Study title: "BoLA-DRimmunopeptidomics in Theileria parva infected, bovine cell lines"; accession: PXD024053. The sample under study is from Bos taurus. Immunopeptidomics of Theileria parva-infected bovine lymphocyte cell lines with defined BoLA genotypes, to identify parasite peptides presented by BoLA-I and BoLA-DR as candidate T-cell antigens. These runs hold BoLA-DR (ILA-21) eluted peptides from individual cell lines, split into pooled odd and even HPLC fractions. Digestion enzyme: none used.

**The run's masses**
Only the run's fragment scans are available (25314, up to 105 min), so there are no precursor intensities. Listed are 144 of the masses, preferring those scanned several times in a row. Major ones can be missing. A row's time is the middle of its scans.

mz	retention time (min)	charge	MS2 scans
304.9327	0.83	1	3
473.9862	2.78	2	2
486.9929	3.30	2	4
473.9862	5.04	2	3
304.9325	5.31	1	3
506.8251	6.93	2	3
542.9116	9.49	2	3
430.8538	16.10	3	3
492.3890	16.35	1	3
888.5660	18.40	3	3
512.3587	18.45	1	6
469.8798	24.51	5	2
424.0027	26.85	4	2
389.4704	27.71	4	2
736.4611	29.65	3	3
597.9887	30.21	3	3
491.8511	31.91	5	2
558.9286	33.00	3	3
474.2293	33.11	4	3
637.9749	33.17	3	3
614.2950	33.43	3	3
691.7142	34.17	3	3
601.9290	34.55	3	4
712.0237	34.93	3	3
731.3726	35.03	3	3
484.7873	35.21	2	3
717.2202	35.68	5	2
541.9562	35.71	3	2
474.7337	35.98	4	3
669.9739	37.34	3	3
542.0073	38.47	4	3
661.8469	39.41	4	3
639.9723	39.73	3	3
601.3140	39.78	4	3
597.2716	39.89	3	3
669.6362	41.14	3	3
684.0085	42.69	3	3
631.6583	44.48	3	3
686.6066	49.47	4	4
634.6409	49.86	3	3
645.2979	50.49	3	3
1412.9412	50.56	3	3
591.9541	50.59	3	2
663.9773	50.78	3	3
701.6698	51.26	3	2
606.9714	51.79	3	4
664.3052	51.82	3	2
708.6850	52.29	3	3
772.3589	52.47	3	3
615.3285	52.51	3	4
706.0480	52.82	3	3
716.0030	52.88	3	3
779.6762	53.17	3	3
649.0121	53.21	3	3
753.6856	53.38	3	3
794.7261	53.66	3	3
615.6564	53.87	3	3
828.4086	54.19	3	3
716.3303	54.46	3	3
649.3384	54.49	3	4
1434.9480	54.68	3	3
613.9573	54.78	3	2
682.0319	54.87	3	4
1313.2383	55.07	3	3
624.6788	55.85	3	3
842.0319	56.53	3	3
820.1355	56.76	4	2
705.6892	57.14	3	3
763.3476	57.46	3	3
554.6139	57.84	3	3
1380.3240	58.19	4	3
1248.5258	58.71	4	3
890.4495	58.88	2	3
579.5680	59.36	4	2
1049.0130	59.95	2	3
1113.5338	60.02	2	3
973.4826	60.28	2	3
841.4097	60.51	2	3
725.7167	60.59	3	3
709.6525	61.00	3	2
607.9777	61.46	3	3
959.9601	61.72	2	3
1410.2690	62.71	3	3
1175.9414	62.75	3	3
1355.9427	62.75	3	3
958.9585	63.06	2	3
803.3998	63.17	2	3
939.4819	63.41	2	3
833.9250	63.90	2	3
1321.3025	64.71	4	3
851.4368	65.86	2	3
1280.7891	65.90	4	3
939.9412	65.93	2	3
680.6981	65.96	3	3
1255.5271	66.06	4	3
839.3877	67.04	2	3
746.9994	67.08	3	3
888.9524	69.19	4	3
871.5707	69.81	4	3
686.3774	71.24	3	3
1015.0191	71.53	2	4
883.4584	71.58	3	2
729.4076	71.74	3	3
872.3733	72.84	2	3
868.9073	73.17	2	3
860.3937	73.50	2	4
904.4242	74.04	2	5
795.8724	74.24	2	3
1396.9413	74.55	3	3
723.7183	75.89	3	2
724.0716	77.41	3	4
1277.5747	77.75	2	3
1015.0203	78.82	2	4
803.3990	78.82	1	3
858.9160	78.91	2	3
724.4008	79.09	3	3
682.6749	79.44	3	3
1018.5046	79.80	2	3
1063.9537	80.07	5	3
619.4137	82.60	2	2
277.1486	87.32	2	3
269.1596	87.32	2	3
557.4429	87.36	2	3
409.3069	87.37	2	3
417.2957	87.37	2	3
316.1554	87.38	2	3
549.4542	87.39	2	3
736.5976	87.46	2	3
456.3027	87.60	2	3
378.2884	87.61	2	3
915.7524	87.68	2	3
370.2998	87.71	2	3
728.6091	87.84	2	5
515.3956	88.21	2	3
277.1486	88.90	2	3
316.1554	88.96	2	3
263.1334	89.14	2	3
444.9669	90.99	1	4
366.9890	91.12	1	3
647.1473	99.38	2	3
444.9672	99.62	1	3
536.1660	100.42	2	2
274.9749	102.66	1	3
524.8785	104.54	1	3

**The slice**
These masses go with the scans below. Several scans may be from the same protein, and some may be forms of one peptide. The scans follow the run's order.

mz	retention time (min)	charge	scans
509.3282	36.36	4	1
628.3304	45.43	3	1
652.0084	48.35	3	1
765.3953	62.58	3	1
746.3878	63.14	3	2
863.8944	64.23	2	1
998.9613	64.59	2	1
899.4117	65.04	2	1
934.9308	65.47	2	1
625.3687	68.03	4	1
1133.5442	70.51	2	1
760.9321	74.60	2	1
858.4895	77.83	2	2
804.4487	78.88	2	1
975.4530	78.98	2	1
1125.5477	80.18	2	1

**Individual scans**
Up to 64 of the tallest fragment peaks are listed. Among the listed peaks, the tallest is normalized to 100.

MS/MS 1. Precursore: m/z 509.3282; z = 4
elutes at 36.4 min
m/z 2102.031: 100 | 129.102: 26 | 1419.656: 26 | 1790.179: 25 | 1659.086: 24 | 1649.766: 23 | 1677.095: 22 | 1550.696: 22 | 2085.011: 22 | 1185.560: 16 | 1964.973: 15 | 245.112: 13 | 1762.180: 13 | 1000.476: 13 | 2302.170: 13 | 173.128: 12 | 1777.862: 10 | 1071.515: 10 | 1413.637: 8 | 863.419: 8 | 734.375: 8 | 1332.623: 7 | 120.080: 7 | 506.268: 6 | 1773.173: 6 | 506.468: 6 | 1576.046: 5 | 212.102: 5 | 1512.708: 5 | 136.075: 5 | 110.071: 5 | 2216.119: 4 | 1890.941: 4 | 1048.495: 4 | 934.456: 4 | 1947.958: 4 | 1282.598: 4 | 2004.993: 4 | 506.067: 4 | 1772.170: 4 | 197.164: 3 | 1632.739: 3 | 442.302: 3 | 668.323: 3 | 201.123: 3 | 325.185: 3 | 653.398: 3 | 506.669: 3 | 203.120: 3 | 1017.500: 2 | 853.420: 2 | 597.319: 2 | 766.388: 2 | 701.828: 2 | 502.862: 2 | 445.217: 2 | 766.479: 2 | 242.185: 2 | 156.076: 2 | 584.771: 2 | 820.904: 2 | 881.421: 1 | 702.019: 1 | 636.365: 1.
Possible identities:
1. KLRKLVLNKNRLVTLPE (0.90)
Protein: FLII actin remodeling protein (FLII, A0AAA9TV36)
Labelled peaks:
- 242.185: b2
- 245.112: y2
- 1576.046: b13
- 1659.086: b14-H2O
- 1677.095: b14
- 1762.180: a15
- 1772.170: b15-H2O
- 1773.173: b15-H2O M+1
- 1790.179: b15

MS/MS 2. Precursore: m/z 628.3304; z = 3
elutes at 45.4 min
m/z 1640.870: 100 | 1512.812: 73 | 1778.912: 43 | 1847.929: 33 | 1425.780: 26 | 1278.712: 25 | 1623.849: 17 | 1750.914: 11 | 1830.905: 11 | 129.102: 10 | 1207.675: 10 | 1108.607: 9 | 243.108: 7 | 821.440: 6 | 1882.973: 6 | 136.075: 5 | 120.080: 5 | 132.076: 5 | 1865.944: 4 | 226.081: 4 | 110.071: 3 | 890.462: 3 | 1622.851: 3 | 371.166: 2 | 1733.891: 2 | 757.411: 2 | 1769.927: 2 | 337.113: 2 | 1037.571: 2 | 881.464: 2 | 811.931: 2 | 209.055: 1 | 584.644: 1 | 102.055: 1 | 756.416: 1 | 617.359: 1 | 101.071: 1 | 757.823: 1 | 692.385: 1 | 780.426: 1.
Possible identities:
1. NQQSFAVARTYTLVRE (0.99)
Protein: Linker for activation of T cells family member 2 (LAT2, A0AAA9TAM5)
Labelled peaks:
- 101.071: immonium Q
- 102.055: immonium E
- 120.080: immonium F
- 136.075: immonium Y
- 226.081: b2-NH3
- 243.108: b2
- 371.166: b3
- 617.359: y5
- 780.426: y6
- 811.931: y14-H2O^2
- 881.464: y7
- 1037.571: y8
- 1108.607: y9
- 1207.675: y10
- 1278.712: y11
- 1425.780: y12
- 1512.812: y13
- 1622.851: y14-H2O
- 1623.849: y14-NH3
- 1640.870: y14
- 1750.914: y15-H2O
- 1882.973: prec

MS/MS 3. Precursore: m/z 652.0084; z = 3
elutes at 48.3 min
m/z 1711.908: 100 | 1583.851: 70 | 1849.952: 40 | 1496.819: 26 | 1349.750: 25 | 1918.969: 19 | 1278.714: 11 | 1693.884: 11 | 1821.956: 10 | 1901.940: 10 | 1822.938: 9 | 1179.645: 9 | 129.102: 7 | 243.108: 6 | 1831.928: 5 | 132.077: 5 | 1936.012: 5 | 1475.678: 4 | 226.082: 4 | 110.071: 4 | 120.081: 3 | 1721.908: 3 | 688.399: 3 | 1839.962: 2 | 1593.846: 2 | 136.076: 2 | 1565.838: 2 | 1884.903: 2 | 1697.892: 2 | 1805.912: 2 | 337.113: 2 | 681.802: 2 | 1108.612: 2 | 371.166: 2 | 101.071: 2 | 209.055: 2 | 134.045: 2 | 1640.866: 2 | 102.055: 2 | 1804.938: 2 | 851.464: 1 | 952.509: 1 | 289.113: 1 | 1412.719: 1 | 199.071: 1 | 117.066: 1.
Against scan 2, this peptide measures about 71.03 Da heavier. Shared peaks include that scan's b2 and b3. Moved by the same mass: scan 2's y5 to 688.399 (y6 here), y6 to 851.464 (y7 here), y7 to 952.509 (y8 here), y8 to 1108.612 (y9 here), y9 to 1179.645 (y10 here).
Possible identities:
1. NQQSFAVARTYTLVREA (0.99)
Protein: Linker for activation of T cells family member 2 (LAT2, A0AAA9TAM5)
Labelled peaks:
- 101.071: immonium Q
- 102.055: immonium E
- 120.081: immonium F
- 136.076: immonium Y
- 226.082: b2-NH3
- 243.108: b2
- 371.166: b3
- 688.399: y6
- 851.464: y7
- 952.509: y8
- 1108.612: y9
- 1179.645: y10
- 1278.714: y11
- 1349.750: y12
- 1496.819: y13
- 1565.838: y14-H2O
- 1583.851: y14
- 1693.884: y15-H2O
- 1711.908: y15
- 1821.956: y16-H2O
- 1822.938: y16-NH3
- 1839.962: y16

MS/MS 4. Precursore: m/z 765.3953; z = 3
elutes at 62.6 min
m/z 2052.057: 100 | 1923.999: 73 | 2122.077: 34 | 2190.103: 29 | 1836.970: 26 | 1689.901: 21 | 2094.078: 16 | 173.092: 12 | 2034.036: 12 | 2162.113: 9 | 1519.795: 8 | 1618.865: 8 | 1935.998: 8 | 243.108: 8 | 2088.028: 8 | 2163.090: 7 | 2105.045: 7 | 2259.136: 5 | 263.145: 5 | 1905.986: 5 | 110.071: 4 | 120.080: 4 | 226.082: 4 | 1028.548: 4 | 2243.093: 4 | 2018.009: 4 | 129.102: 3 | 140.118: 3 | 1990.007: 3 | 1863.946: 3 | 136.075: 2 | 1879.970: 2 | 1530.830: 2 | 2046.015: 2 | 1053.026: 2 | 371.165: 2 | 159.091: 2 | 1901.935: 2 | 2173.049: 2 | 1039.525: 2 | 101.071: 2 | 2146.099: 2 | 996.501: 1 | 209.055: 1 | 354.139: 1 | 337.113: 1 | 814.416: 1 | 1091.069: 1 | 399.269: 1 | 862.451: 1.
Against scan 3, the neutral mass is about 340.16 Da heavier. Shared peaks include scan 3's b2 and b3. Moved by the same mass: that scan's y6 to 1028.548 (y9 here), y10 to 1519.795 (y13 here), y11 to 1618.865 (y14 here), y12 to 1689.901 (y15 here), y13 to 1836.970 (y16 here).
Possible identities:
1. NQQSFAVARTYTLVREAWPG (0.99)
Protein: Linker for activation of T cells family member 2 (LAT2, A0AAA9TAM5)
Labelled peaks:
- 101.071: immonium Q
- 120.080: immonium F
- 136.075: immonium Y
- 159.091: immonium W
- 173.092: y2
- 226.082: b2-NH3
- 243.108: b2
- 354.139: b3-NH3
- 371.165: b3
- 814.416: y7
- 1028.548: y9
- 1053.026: b18-NH3^2
- 1519.795: y13
- 1618.865: y14
- 1689.901: y15
- 1836.970: y16
- 1905.986: y17-H2O
- 1923.999: y17
- 1935.998: b17
- 2034.036: y18-H2O
- 2052.057: y18
- 2094.078: a18
- 2105.045: b18-NH3
- 2122.077: b18
- 2162.113: y19-H2O
- 2163.090: y19-NH3

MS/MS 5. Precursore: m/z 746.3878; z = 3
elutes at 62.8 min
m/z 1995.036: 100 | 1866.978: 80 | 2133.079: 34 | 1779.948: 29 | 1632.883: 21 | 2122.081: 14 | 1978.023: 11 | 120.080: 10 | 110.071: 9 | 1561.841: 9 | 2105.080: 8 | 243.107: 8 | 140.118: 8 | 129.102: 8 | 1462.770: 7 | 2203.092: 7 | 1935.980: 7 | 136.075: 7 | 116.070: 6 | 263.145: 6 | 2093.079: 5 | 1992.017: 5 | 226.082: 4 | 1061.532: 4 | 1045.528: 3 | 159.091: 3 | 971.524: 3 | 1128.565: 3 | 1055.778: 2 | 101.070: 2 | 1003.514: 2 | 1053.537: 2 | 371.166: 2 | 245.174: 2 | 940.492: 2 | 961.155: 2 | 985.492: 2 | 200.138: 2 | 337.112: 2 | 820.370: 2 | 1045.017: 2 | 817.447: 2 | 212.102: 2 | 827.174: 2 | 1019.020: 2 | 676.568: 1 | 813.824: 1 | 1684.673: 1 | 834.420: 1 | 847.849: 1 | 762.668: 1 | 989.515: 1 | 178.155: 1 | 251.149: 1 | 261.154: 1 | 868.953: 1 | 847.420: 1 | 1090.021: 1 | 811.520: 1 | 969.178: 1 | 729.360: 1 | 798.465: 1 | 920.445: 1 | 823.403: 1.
Relative to scan 4, the neutral mass is about 57.02 Da lighter. The peaks in common include scan 4's b2, b3, b17 and b18. Shifted by that mass: scan 4's y2 to 116.070 (y1 here), y9 to 971.524 (y8 here), y13 to 1462.770 (y12 here), y14 to 1561.841 (y13 here), y15 to 1632.883 (y14 here).
Possible identities:
1. NQQSFAVARTYTLVREAWP (0.99)
Protein: Linker for activation of T cells family member 2 (LAT2, A0AAA9TAM5)
Labelled peaks:
- 101.070: immonium Q
- 116.070: y1
- 120.080: immonium F
- 136.075: immonium Y
- 159.091: immonium W
- 226.082: b2-NH3
- 243.107: b2
- 371.166: b3
- 971.524: y8
- 989.515: y17-NH3^2
- 1053.537: y18-NH3^2
- 1061.532: b18^2
- 1462.770: y12
- 1561.841: y13
- 1632.883: y14
- 1779.948: y15
- 1866.978: y16
- 1935.980: b17
- 1978.023: y17-NH3
- 1995.036: y17
- 2122.081: b18

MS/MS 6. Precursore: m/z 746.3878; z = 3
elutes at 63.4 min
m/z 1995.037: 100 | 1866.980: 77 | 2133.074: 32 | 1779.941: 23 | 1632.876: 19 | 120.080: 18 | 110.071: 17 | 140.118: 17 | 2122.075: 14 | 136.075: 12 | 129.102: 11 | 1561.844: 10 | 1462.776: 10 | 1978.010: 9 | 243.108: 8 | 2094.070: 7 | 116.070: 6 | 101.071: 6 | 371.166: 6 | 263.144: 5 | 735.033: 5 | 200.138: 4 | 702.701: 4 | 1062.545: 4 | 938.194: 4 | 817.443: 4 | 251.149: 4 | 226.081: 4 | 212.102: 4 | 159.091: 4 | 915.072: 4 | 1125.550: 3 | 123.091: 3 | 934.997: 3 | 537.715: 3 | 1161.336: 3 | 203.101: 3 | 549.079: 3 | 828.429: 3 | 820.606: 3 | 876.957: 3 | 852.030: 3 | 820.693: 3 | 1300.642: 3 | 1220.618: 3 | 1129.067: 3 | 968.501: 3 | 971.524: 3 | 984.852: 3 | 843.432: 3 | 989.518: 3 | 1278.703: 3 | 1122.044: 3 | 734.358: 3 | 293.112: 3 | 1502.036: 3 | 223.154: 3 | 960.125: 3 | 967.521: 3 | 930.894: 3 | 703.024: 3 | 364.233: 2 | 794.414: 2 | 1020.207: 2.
The same precursor as scan 5. Shared peaks include scan 5's y1, y8, y12, y13, y14, y15, y16 and y17.
Possible identities:
1. NQQSFAVARTYTLVREAWP (0.99)
Protein: Linker for activation of T cells family member 2 (LAT2, A0AAA9TAM5)
Labelled peaks:
- 101.071: immonium Q
- 116.070: y1
- 120.080: immonium F
- 136.075: immonium Y
- 159.091: immonium W
- 226.081: b2-NH3
- 243.108: b2
- 371.166: b3
- 968.501: b17^2
- 971.524: y8
- 989.518: y17-NH3^2
- 1462.776: y12
- 1561.844: y13
- 1632.876: y14
- 1779.941: y15
- 1866.980: y16
- 1978.010: y17-NH3
- 1995.037: y17
- 2094.070: a18
- 2122.075: b18

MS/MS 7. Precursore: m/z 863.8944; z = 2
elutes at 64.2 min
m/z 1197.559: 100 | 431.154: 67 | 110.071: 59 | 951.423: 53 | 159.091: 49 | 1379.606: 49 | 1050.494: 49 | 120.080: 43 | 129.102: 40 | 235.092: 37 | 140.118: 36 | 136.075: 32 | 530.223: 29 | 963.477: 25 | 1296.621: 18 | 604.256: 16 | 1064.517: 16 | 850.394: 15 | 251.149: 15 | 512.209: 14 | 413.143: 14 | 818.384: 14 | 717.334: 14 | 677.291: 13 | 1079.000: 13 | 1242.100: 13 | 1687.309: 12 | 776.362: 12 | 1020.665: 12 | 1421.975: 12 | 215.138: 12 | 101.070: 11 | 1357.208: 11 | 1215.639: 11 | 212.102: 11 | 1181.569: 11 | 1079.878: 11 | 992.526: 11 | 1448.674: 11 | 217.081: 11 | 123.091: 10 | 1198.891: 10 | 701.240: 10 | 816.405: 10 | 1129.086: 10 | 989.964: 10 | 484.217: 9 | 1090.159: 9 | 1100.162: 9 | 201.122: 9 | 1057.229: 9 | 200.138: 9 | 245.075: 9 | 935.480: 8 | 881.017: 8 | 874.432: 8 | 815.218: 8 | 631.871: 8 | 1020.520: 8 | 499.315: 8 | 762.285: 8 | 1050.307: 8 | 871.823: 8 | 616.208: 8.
Possible identities:
1. EDWVFVSSKDADLTD (0.99)
Protein: GDP-L-fucose synthase (GFUS, A0A3Q1M2A1)
Labelled peaks:
- 120.080: immonium F
- 159.091: immonium W
- 215.138: internal LT
- 217.081: a2
- 235.092: y2
- 245.075: b2
- 413.143: b3-H2O
- 431.154: b3
- 512.209: b4-H2O
- 530.223: b4
- 677.291: b5
- 776.362: b6
- 951.423: y9
- 1050.494: y10
- 1197.559: y11
- 1296.621: y12
- 1379.606: b12

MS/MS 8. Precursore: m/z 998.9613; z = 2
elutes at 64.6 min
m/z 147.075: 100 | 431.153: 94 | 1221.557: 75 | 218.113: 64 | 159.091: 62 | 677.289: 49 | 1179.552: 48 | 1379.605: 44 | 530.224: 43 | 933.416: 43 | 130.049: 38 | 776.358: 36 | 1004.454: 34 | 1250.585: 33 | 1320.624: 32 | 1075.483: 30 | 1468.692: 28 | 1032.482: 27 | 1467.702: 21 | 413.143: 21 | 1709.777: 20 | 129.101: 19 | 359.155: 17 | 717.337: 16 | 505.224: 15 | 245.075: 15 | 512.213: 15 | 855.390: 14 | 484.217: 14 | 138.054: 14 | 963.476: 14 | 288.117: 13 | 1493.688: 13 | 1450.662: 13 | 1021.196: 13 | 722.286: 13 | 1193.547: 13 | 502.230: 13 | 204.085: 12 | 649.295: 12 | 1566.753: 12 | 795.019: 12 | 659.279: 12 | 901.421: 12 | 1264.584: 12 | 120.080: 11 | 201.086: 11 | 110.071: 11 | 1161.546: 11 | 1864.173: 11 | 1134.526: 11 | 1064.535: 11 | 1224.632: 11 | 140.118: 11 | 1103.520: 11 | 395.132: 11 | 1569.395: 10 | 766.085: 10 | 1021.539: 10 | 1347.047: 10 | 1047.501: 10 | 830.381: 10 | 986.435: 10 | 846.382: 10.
Against scan 7, this peptide measures about 270.13 Da heavier. Shared peaks include that scan's b2, b3, b4, b5, b6 and b12. Shifted by that mass: scan 7's y2 to 505.224 (y5 here), y9 to 1221.557 (y12 here), y10 to 1320.624 (y13 here), y11 to 1467.702 (y14 here), y12 to 1566.753 (y15 here).
Possible identities:
1. EDWVFVSSKDADLTDAAQ (0.99)
Protein: GDP-L-fucose synthase (GFUS, A0A3Q1M2A1)
Labelled peaks:
- 120.080: immonium F
- 130.049: y1-NH3
- 147.075: y1
- 159.091: immonium W
- 201.086: y2-NH3
- 218.113: y2
- 245.075: b2
- 288.117: internal TDA
- 359.155: internal TDAA
- 413.143: b3-H2O
- 431.153: b3
- 502.230: a4
- 505.224: y5
- 512.213: b4-H2O
- 530.224: b4
- 649.295: a5
- 659.279: b5-H2O
- 677.289: b5
- 776.358: b6
- 846.382: b15-NH3^2
- 1047.501: y10
- 1134.526: y11
- 1193.547: b10
- 1221.557: y12
- 1264.584: b11
- 1320.624: y13
- 1379.605: b12
- 1450.662: y14-NH3
- 1467.702: y14
- 1468.692: y14 M+1
- 1566.753: y15

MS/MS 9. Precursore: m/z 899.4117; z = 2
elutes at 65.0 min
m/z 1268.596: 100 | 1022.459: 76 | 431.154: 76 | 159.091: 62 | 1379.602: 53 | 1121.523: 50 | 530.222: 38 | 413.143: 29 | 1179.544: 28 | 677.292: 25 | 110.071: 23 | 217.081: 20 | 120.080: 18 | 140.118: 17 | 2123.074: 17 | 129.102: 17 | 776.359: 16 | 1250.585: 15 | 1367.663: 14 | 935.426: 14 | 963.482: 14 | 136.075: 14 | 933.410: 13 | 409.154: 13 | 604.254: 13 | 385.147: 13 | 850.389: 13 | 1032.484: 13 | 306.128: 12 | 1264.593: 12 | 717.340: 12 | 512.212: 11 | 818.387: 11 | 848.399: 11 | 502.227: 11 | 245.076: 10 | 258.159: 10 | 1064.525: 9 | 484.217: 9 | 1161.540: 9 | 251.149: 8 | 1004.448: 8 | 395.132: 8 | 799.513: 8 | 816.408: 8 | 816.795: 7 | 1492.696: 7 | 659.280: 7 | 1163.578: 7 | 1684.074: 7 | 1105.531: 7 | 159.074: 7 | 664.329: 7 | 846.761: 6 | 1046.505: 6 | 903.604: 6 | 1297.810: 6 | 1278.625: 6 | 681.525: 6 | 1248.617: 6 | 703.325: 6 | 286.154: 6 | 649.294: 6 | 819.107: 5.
Against scan 7, this peptide measures about 71.03 Da heavier. Recurring here: scan 7's b2, b3, b4, b5, b6 and b12. Shifted by that mass: that scan's y2 to 306.128 (y3 here), y9 to 1022.459 (y10 here), y10 to 1121.523 (y11 here), y11 to 1268.596 (y12 here), y12 to 1367.663 (y13 here).
Possible identities:
1. EDWVFVSSKDADLTDA (0.99)
Protein: GDP-L-fucose synthase (GFUS, A0A3Q1M2A1)
Labelled peaks:
- 120.080: immonium F
- 159.091: immonium W
- 217.081: a2
- 245.076: b2
- 258.159: internal WV-CO
- 286.154: internal WV
- 306.128: y3
- 413.143: b3-H2O
- 431.154: b3
- 502.227: a4
- 512.212: b4-H2O
- 530.222: b4
- 649.294: a5
- 659.280: b5-H2O
- 677.292: b5
- 776.359: b6
- 848.399: y8
- 935.426: y9
- 1004.448: y10-H2O
- 1022.459: y10
- 1121.523: y11
- 1250.585: y12-H2O
- 1264.593: b11
- 1268.596: y12
- 1367.663: y13
- 1379.602: b12
- 1492.696: b13

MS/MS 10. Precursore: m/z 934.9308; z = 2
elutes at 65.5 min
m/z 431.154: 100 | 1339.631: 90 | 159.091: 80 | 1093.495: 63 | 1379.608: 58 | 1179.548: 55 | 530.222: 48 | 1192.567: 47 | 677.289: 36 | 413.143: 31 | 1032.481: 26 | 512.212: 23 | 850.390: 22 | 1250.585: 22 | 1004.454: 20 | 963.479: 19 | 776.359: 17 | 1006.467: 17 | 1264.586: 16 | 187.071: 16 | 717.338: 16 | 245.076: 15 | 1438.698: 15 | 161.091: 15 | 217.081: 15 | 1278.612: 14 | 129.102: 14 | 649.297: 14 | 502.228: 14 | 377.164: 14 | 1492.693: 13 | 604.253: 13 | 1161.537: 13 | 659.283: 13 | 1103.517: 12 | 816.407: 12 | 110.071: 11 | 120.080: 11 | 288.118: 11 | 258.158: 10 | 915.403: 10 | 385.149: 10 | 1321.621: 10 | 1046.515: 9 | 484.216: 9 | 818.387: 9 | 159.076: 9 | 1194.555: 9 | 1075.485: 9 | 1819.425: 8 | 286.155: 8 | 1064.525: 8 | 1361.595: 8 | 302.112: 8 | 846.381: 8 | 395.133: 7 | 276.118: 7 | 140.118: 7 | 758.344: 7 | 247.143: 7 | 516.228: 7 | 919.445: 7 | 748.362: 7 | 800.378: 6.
Relative to scan 9, the neutral mass is about 71.04 Da heavier. The peaks in common include that scan's b2, b3, b4, b5, b6, b11, b12 and b13. Shifted by that mass: that scan's y3 to 377.164 (y4 here), y9 to 1006.467 (y10 here), y10 to 1093.495 (y11 here), y11 to 1192.567 (y12 here), y12 to 1339.631 (y13 here).
Possible identities:
1. EDWVFVSSKDADLTDAA (0.99)
Protein: GDP-L-fucose synthase (GFUS, A0A3Q1M2A1)
Labelled peaks:
- 120.080: immonium F
- 159.076: internal DA-CO
- 159.091: immonium W
- 161.091: y2
- 187.071: internal DA
- 217.081: a2
- 245.076: b2
- 247.143: internal VF
- 258.158: internal WV-CO
- 276.118: y3
- 286.155: internal WV
- 288.118: internal TDA
- 302.112: internal DW
- 377.164: y4
- 413.143: b3-H2O
- 431.154: b3
- 502.228: a4
- 512.212: b4-H2O
- 530.222: b4
- 649.297: a5
- 659.283: b5-H2O
- 677.289: b5
- 748.362: a6
- 758.344: b6-H2O
- 776.359: b6
- 1006.467: y10
- 1075.485: y11-H2O
- 1093.495: y11
- 1192.567: y12
- 1264.586: b11
- 1321.621: y13-H2O
- 1339.631: y13
- 1361.595: b12-H2O
- 1379.608: b12
- 1438.698: y14
- 1492.693: b13

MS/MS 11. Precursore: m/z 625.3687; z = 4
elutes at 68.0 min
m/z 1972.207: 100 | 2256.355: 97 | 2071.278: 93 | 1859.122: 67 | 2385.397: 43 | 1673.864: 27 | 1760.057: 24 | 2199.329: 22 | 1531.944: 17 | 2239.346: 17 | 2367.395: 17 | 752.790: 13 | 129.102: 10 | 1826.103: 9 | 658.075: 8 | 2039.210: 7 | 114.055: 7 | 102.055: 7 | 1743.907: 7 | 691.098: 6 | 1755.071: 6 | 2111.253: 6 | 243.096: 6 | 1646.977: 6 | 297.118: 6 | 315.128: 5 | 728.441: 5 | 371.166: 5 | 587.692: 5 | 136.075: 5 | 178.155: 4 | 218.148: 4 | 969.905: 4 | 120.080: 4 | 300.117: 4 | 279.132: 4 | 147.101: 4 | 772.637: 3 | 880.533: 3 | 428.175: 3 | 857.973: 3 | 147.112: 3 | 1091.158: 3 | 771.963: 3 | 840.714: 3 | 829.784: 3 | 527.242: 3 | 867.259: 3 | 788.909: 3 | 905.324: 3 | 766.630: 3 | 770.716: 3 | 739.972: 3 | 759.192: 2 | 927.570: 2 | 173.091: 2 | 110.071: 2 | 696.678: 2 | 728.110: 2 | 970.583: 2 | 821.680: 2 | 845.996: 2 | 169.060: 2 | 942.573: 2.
Possible identities:
1. [+42.0106]-AEGQVLVLDGRGHLLGRLAAIVAK (0.90)
Protein: Large ribosomal subunit protein uL13 (RPL13A, Q3SZ90)
Labelled peaks:
- 102.055: immonium E
- 110.071: immonium H
- 114.055: b1
- 129.102: y1-H2O
- 147.112: y1
- 218.148: y2
- 243.096: b2
- 297.118: internal EGQ-H2O
- 300.117: b3
- 315.128: internal EGQ
- 428.175: b4
- 527.242: b5
- 658.075: y19^3
- 691.098: y20^3
- 752.790: y22^3
- 880.533: y17^2
- 1091.158: y21-H2O^2
- 1531.944: y15
- 1646.977: y16
- 1760.057: y17
- 1859.122: y18
- 1972.207: y19
- 2071.278: y20
- 2199.329: y21
- 2239.346: y22-NH3
- 2256.355: y22
- 2367.395: y23-H2O
- 2385.397: y23

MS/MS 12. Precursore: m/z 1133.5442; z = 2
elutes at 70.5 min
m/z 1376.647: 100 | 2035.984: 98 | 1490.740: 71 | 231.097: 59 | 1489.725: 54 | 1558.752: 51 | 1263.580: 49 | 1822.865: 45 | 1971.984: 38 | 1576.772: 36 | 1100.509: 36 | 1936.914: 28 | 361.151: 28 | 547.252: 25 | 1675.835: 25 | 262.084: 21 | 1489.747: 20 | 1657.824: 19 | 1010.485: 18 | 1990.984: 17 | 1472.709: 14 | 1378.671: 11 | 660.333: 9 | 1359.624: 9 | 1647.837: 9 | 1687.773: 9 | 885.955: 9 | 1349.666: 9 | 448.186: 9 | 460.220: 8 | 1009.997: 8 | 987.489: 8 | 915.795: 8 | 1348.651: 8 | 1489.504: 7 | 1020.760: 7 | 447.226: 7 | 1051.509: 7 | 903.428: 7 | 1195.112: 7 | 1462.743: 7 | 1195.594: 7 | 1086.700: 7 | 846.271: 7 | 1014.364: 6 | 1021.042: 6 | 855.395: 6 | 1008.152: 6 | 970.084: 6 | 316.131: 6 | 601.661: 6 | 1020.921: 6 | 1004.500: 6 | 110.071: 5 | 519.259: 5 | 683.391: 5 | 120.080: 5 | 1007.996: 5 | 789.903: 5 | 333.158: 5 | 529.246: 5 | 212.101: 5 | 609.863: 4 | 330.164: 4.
Possible identities:
1. NPENQFRVDYILSVM[+15.9949]NVPD (0.99)
Protein: Guanine nucleotide-binding protein G(s) subunit alpha isoforms short (GNAS, P04896)
Labelled peaks:
- 120.080: immonium F
- 212.101: b2
- 231.097: y2
- 262.084: internal M[+15.9949]N
- 330.164: y3
- 361.151: internal VM[+15.9949]N
- 447.226: internal LSVM[+15.9949]
- 448.186: internal SVM[+15.9949]N
- 460.220: internal VM[+15.9949]NV
- 903.428: b15-NH3^2
- 1100.509: b9
- 1263.580: b10
- 1348.651: a11
- 1349.666: a11 M+1
- 1359.624: b11-NH3
- 1376.647: b11
- 1472.709: b12-NH3
- 1489.747: b12
- 1558.752: b13-H2O
- 1576.772: b13
- 1647.837: a14
- 1657.824: b14-H2O
- 1675.835: b14
- 1822.865: b15
- 1936.914: b16
- 1971.984: b17-CH4SO
- 1990.984: y17-CH4SO
- 2035.984: b17

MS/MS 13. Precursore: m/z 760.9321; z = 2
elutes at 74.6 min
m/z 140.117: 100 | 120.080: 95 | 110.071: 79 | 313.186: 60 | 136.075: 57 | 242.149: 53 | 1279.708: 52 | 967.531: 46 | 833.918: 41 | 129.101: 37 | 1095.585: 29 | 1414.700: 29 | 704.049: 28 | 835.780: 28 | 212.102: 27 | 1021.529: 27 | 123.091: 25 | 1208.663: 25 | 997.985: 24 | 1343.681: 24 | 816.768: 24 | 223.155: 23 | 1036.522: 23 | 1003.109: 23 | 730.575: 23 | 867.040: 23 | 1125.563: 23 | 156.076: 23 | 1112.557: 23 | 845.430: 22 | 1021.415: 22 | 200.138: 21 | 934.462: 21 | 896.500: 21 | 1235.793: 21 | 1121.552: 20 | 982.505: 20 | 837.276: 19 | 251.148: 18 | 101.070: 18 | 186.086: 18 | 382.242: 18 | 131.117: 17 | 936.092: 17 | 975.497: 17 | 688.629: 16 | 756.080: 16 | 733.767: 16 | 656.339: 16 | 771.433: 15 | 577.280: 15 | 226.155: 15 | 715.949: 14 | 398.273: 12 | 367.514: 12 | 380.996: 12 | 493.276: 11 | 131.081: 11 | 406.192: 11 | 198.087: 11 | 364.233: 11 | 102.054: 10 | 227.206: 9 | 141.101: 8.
Possible identities:
1. LQALQATWNIILH (0.99)
Protein: Leucyl-cystinyl aminopeptidase (LNPEP, A0A3Q1MG97)
Labelled peaks:
- 101.070: immonium Q
- 110.071: immonium H
- 156.076: y1
- 242.149: b2
- 251.148: y2-H2O
- 313.186: b3
- 364.233: y3-H2O
- 382.242: y3
- 896.500: y7
- 967.531: y8
- 1095.585: y9
- 1208.663: y10
- 1279.708: y11

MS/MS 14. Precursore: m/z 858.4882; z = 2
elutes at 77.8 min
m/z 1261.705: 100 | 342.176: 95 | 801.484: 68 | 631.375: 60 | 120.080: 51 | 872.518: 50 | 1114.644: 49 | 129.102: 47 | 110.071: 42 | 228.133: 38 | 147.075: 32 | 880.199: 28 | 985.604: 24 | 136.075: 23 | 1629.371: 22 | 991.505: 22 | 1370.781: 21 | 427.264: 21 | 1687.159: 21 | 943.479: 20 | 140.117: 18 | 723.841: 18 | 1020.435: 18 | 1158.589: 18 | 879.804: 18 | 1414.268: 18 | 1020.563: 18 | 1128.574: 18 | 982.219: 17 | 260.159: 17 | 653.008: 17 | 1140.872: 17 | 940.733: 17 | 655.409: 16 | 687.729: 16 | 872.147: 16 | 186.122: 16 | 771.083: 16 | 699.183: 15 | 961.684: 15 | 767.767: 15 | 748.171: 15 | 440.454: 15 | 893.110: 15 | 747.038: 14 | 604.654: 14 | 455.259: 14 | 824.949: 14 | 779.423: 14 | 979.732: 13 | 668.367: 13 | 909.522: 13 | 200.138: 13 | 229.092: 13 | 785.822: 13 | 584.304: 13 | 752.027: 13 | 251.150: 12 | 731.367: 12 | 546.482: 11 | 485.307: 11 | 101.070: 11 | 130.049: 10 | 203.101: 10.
Possible identities:
1. INNIFELAGLGKVSLQ (0.99)
Protein: Leucyl-cystinyl aminopeptidase (LNPEP, A0A3Q1MG97)
Labelled peaks:
- 101.070: immonium Q
- 120.080: immonium F
- 130.049: y1-NH3
- 147.075: y1
- 186.122: internal GK
- 200.138: a2
- 228.133: b2
- 229.092: internal NN
- 260.159: y2
- 342.176: b3
- 427.264: a4
- 455.259: b4
- 631.375: y6
- 731.367: b6
- 801.484: y8
- 872.518: y9
- 985.604: y10
- 1114.644: y11
- 1261.705: y12

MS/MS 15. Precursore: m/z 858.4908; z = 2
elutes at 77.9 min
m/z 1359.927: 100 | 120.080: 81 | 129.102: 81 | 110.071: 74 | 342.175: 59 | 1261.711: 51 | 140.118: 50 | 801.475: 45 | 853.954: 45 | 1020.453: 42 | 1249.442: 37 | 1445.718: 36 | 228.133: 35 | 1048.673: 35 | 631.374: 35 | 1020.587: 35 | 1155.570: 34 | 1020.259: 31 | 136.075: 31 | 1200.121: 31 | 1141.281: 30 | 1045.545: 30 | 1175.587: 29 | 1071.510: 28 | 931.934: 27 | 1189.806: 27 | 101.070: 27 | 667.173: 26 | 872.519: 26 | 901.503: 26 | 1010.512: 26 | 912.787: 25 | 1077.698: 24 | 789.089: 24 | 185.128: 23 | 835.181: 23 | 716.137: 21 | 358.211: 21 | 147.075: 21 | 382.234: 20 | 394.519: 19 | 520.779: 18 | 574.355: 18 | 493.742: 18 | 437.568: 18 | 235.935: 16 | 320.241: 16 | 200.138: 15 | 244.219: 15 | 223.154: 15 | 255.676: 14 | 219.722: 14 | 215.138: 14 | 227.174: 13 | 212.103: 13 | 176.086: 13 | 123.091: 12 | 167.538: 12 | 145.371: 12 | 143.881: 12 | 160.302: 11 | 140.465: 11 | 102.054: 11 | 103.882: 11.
Same precursor as scan 14 and at about the same time. Recurring here: scan 14's b2, b3, y1, y6, y8, y9 and y12.
Possible identities:
1. INNIFELAGLGKVSLQ (0.99)
Protein: Leucyl-cystinyl aminopeptidase (LNPEP, A0A3Q1MG97)
Labelled peaks:
- 101.070: immonium Q
- 102.054: immonium E
- 120.080: immonium F
- 147.075: y1
- 200.138: a2
- 228.133: b2
- 342.175: b3
- 574.355: y5
- 631.374: y6
- 801.475: y8
- 872.519: y9
- 1261.711: y12

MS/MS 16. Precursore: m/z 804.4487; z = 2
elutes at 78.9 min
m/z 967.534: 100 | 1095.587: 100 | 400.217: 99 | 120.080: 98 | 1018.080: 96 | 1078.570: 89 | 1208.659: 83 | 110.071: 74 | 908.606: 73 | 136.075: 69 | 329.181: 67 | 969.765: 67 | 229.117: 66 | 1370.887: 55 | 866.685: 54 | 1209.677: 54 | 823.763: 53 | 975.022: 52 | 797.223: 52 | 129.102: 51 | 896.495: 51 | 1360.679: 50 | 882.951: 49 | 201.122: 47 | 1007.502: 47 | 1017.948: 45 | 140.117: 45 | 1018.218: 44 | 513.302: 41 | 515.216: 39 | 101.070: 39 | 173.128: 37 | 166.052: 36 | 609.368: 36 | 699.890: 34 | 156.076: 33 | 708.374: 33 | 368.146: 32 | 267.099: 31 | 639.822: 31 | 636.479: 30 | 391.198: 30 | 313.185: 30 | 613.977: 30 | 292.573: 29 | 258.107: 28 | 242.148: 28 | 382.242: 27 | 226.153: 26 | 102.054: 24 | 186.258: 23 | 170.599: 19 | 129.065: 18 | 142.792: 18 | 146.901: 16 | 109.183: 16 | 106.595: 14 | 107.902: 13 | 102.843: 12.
Against scan 13, this peptide measures about 87.03 Da heavier. Recurring here: that scan's y1, y3, y7, y8, y9 and y10. Moved by the same mass: that scan's b2 to 329.181 (b3 here), b3 to 400.217 (b4 here).
Possible identities:
1. SLQALQATWNIILH (0.99)
Protein: Leucyl-cystinyl aminopeptidase (LNPEP, A0A3Q1MG97)
Labelled peaks:
- 101.070: immonium Q
- 110.071: immonium H
- 156.076: y1
- 173.128: a2
- 201.122: b2
- 313.185: internal LQA
- 329.181: b3
- 382.242: y3
- 400.217: b4
- 513.302: b5
- 609.368: y5
- 896.495: y7
- 967.534: y8
- 1078.570: y9-NH3
- 1095.587: y9
- 1208.659: y10

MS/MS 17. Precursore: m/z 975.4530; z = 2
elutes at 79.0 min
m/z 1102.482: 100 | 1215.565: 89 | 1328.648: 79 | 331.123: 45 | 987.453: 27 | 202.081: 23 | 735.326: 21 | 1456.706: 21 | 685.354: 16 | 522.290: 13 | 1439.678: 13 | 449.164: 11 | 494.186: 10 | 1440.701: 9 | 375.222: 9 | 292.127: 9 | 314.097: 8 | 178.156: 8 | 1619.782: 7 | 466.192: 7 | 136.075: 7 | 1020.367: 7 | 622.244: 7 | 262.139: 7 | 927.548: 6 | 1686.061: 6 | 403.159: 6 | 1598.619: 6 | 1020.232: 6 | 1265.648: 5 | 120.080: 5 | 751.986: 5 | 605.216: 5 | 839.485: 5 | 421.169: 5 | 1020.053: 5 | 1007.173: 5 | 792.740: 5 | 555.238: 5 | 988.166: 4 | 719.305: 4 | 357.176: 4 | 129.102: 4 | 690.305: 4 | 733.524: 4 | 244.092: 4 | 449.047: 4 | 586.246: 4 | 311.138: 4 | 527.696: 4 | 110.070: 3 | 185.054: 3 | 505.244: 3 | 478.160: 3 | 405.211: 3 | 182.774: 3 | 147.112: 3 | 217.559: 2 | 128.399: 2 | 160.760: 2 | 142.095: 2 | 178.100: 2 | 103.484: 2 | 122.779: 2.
Possible identities:
1. SNEYQLIDCAQYFLDK (0.99)
Protein: Guanine nucleotide-binding protein G(s) subunit alpha isoforms short (GNAS, P04896)
Labelled peaks:
- 120.080: immonium F
- 129.102: y1-H2O
- 136.075: immonium Y
- 147.112: y1
- 185.054: b2-NH3
- 202.081: b2
- 244.092: internal NE
- 262.139: y2
- 292.127: internal YQ
- 311.138: internal YF
- 314.097: b3-NH3
- 331.123: b3
- 375.222: y3
- 403.159: internal IDCA
- 405.211: internal YQL
- 421.169: internal EYQ
- 466.192: a4
- 494.186: b4
- 522.290: y4
- 605.216: b5-NH3
- 622.244: b5
- 685.354: y5
- 735.326: b6
- 987.453: y8
- 1102.482: y9
- 1215.565: y10
- 1328.648: y11
- 1439.678: y12-NH3
- 1456.706: y12
- 1619.782: y13

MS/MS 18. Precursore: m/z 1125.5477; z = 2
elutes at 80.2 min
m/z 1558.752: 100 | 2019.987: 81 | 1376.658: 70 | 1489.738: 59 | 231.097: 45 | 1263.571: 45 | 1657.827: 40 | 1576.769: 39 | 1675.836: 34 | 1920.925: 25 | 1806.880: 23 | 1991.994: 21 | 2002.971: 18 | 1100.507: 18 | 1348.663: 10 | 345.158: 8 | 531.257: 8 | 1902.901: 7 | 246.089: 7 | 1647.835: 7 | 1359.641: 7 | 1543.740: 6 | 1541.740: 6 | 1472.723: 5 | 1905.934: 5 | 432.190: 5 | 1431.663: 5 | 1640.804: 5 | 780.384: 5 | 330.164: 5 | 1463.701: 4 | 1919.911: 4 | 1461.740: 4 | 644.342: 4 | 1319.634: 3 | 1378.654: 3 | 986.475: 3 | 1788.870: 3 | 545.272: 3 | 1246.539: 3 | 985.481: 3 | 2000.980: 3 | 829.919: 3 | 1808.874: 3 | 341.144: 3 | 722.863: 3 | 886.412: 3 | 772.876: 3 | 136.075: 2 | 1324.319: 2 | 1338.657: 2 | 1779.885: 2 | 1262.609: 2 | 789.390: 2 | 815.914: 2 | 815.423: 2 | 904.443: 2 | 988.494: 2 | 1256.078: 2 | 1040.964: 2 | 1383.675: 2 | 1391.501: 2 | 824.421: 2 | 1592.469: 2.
Relative to scan 12, the neutral mass is about 15.99 Da lighter. The peaks in common include scan 12's b9, b10, b11, b12, b13, b14, y2 and y3. Moved by the same mass: scan 12's b15 to 1806.880, b16 to 1920.925, b17 to 2019.987.
Possible identities:
1. NPENQFRVDYILSVMNVPD (0.99)
Protein: Guanine nucleotide-binding protein G(s) subunit alpha isoforms short (GNAS, P04896)
Labelled peaks:
- 136.075: immonium Y
- 231.097: y2
- 246.089: internal MN
- 330.164: y3
- 341.144: b3
- 345.158: internal VMN
- 432.190: internal SVMN
- 886.412: b7
- 985.481: b8
- 1100.507: b9
- 1246.539: b10-NH3
- 1263.571: b10
- 1348.663: a11
- 1376.658: b11
- 1461.740: a12
- 1472.723: b12-NH3
- 1489.738: b12
- 1558.752: b13-H2O
- 1576.769: b13
- 1647.835: a14
- 1657.827: b14-H2O
- 1675.836: b14
- 1788.870: b15-H2O
- 1806.880: b15
- 1902.901: b16-H2O
- 1920.925: b16
- 1991.994: a17
- 2002.971: b17-NH3
- 2019.987: b17

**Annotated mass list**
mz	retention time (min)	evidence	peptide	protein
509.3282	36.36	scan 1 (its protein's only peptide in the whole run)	KLRKLVLNKNRLVTLPE	FLII (rests on one peptide)
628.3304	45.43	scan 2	NQQSFAVARTYTLVRE	LAT2
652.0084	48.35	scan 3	NQQSFAVARTYTLVREA	LAT2
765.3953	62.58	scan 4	NQQSFAVARTYTLVREAWPG	LAT2
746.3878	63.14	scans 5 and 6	NQQSFAVARTYTLVREAWP	LAT2
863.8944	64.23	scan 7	EDWVFVSSKDADLTD	GFUS
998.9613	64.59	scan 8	EDWVFVSSKDADLTDAAQ	GFUS
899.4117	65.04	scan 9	EDWVFVSSKDADLTDA	GFUS
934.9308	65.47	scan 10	EDWVFVSSKDADLTDAA	GFUS
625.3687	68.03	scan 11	[+42.0106]-AEGQVLVLDGRGHLLGRLAAIVAK	RPL13A
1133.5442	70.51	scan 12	NPENQFRVDYILSVM[+15.9949]NVPD	GNAS
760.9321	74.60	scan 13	LQALQATWNIILH	LNPEP
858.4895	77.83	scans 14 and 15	INNIFELAGLGKVSLQ	LNPEP
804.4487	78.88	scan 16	SLQALQATWNIILH	LNPEP
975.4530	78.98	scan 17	SNEYQLIDCAQYFLDK	GNAS
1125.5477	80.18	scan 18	NPENQFRVDYILSVMNVPD	GNAS

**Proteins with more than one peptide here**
- Scans 2, 3, 4, 5 and 6: 4 peptides of Linker for activation of T cells family member 2 (LAT2, A0AAA9TAM5). These scans cover residues 48-67 of its 249 residues.
- Scans 7, 8, 9 and 10: 4 peptides of GDP-L-fucose synthase (GFUS, A0A3Q1M2A1). These scans cover residues 132-149 of its 525 residues.
- Scans 12, 17 and 18: 2 peptides of Guanine nucleotide-binding protein G(s) subunit alpha isoforms short (GNAS, P04896). These scans cover residues 121-139 and 166-181 of its 394 residues.
- Scans 13, 14, 15 and 16: 3 peptides of Leucyl-cystinyl aminopeptidase (LNPEP, A0A3Q1MG97). These scans cover residues 197-210 and 762-777 of its 1055 residues.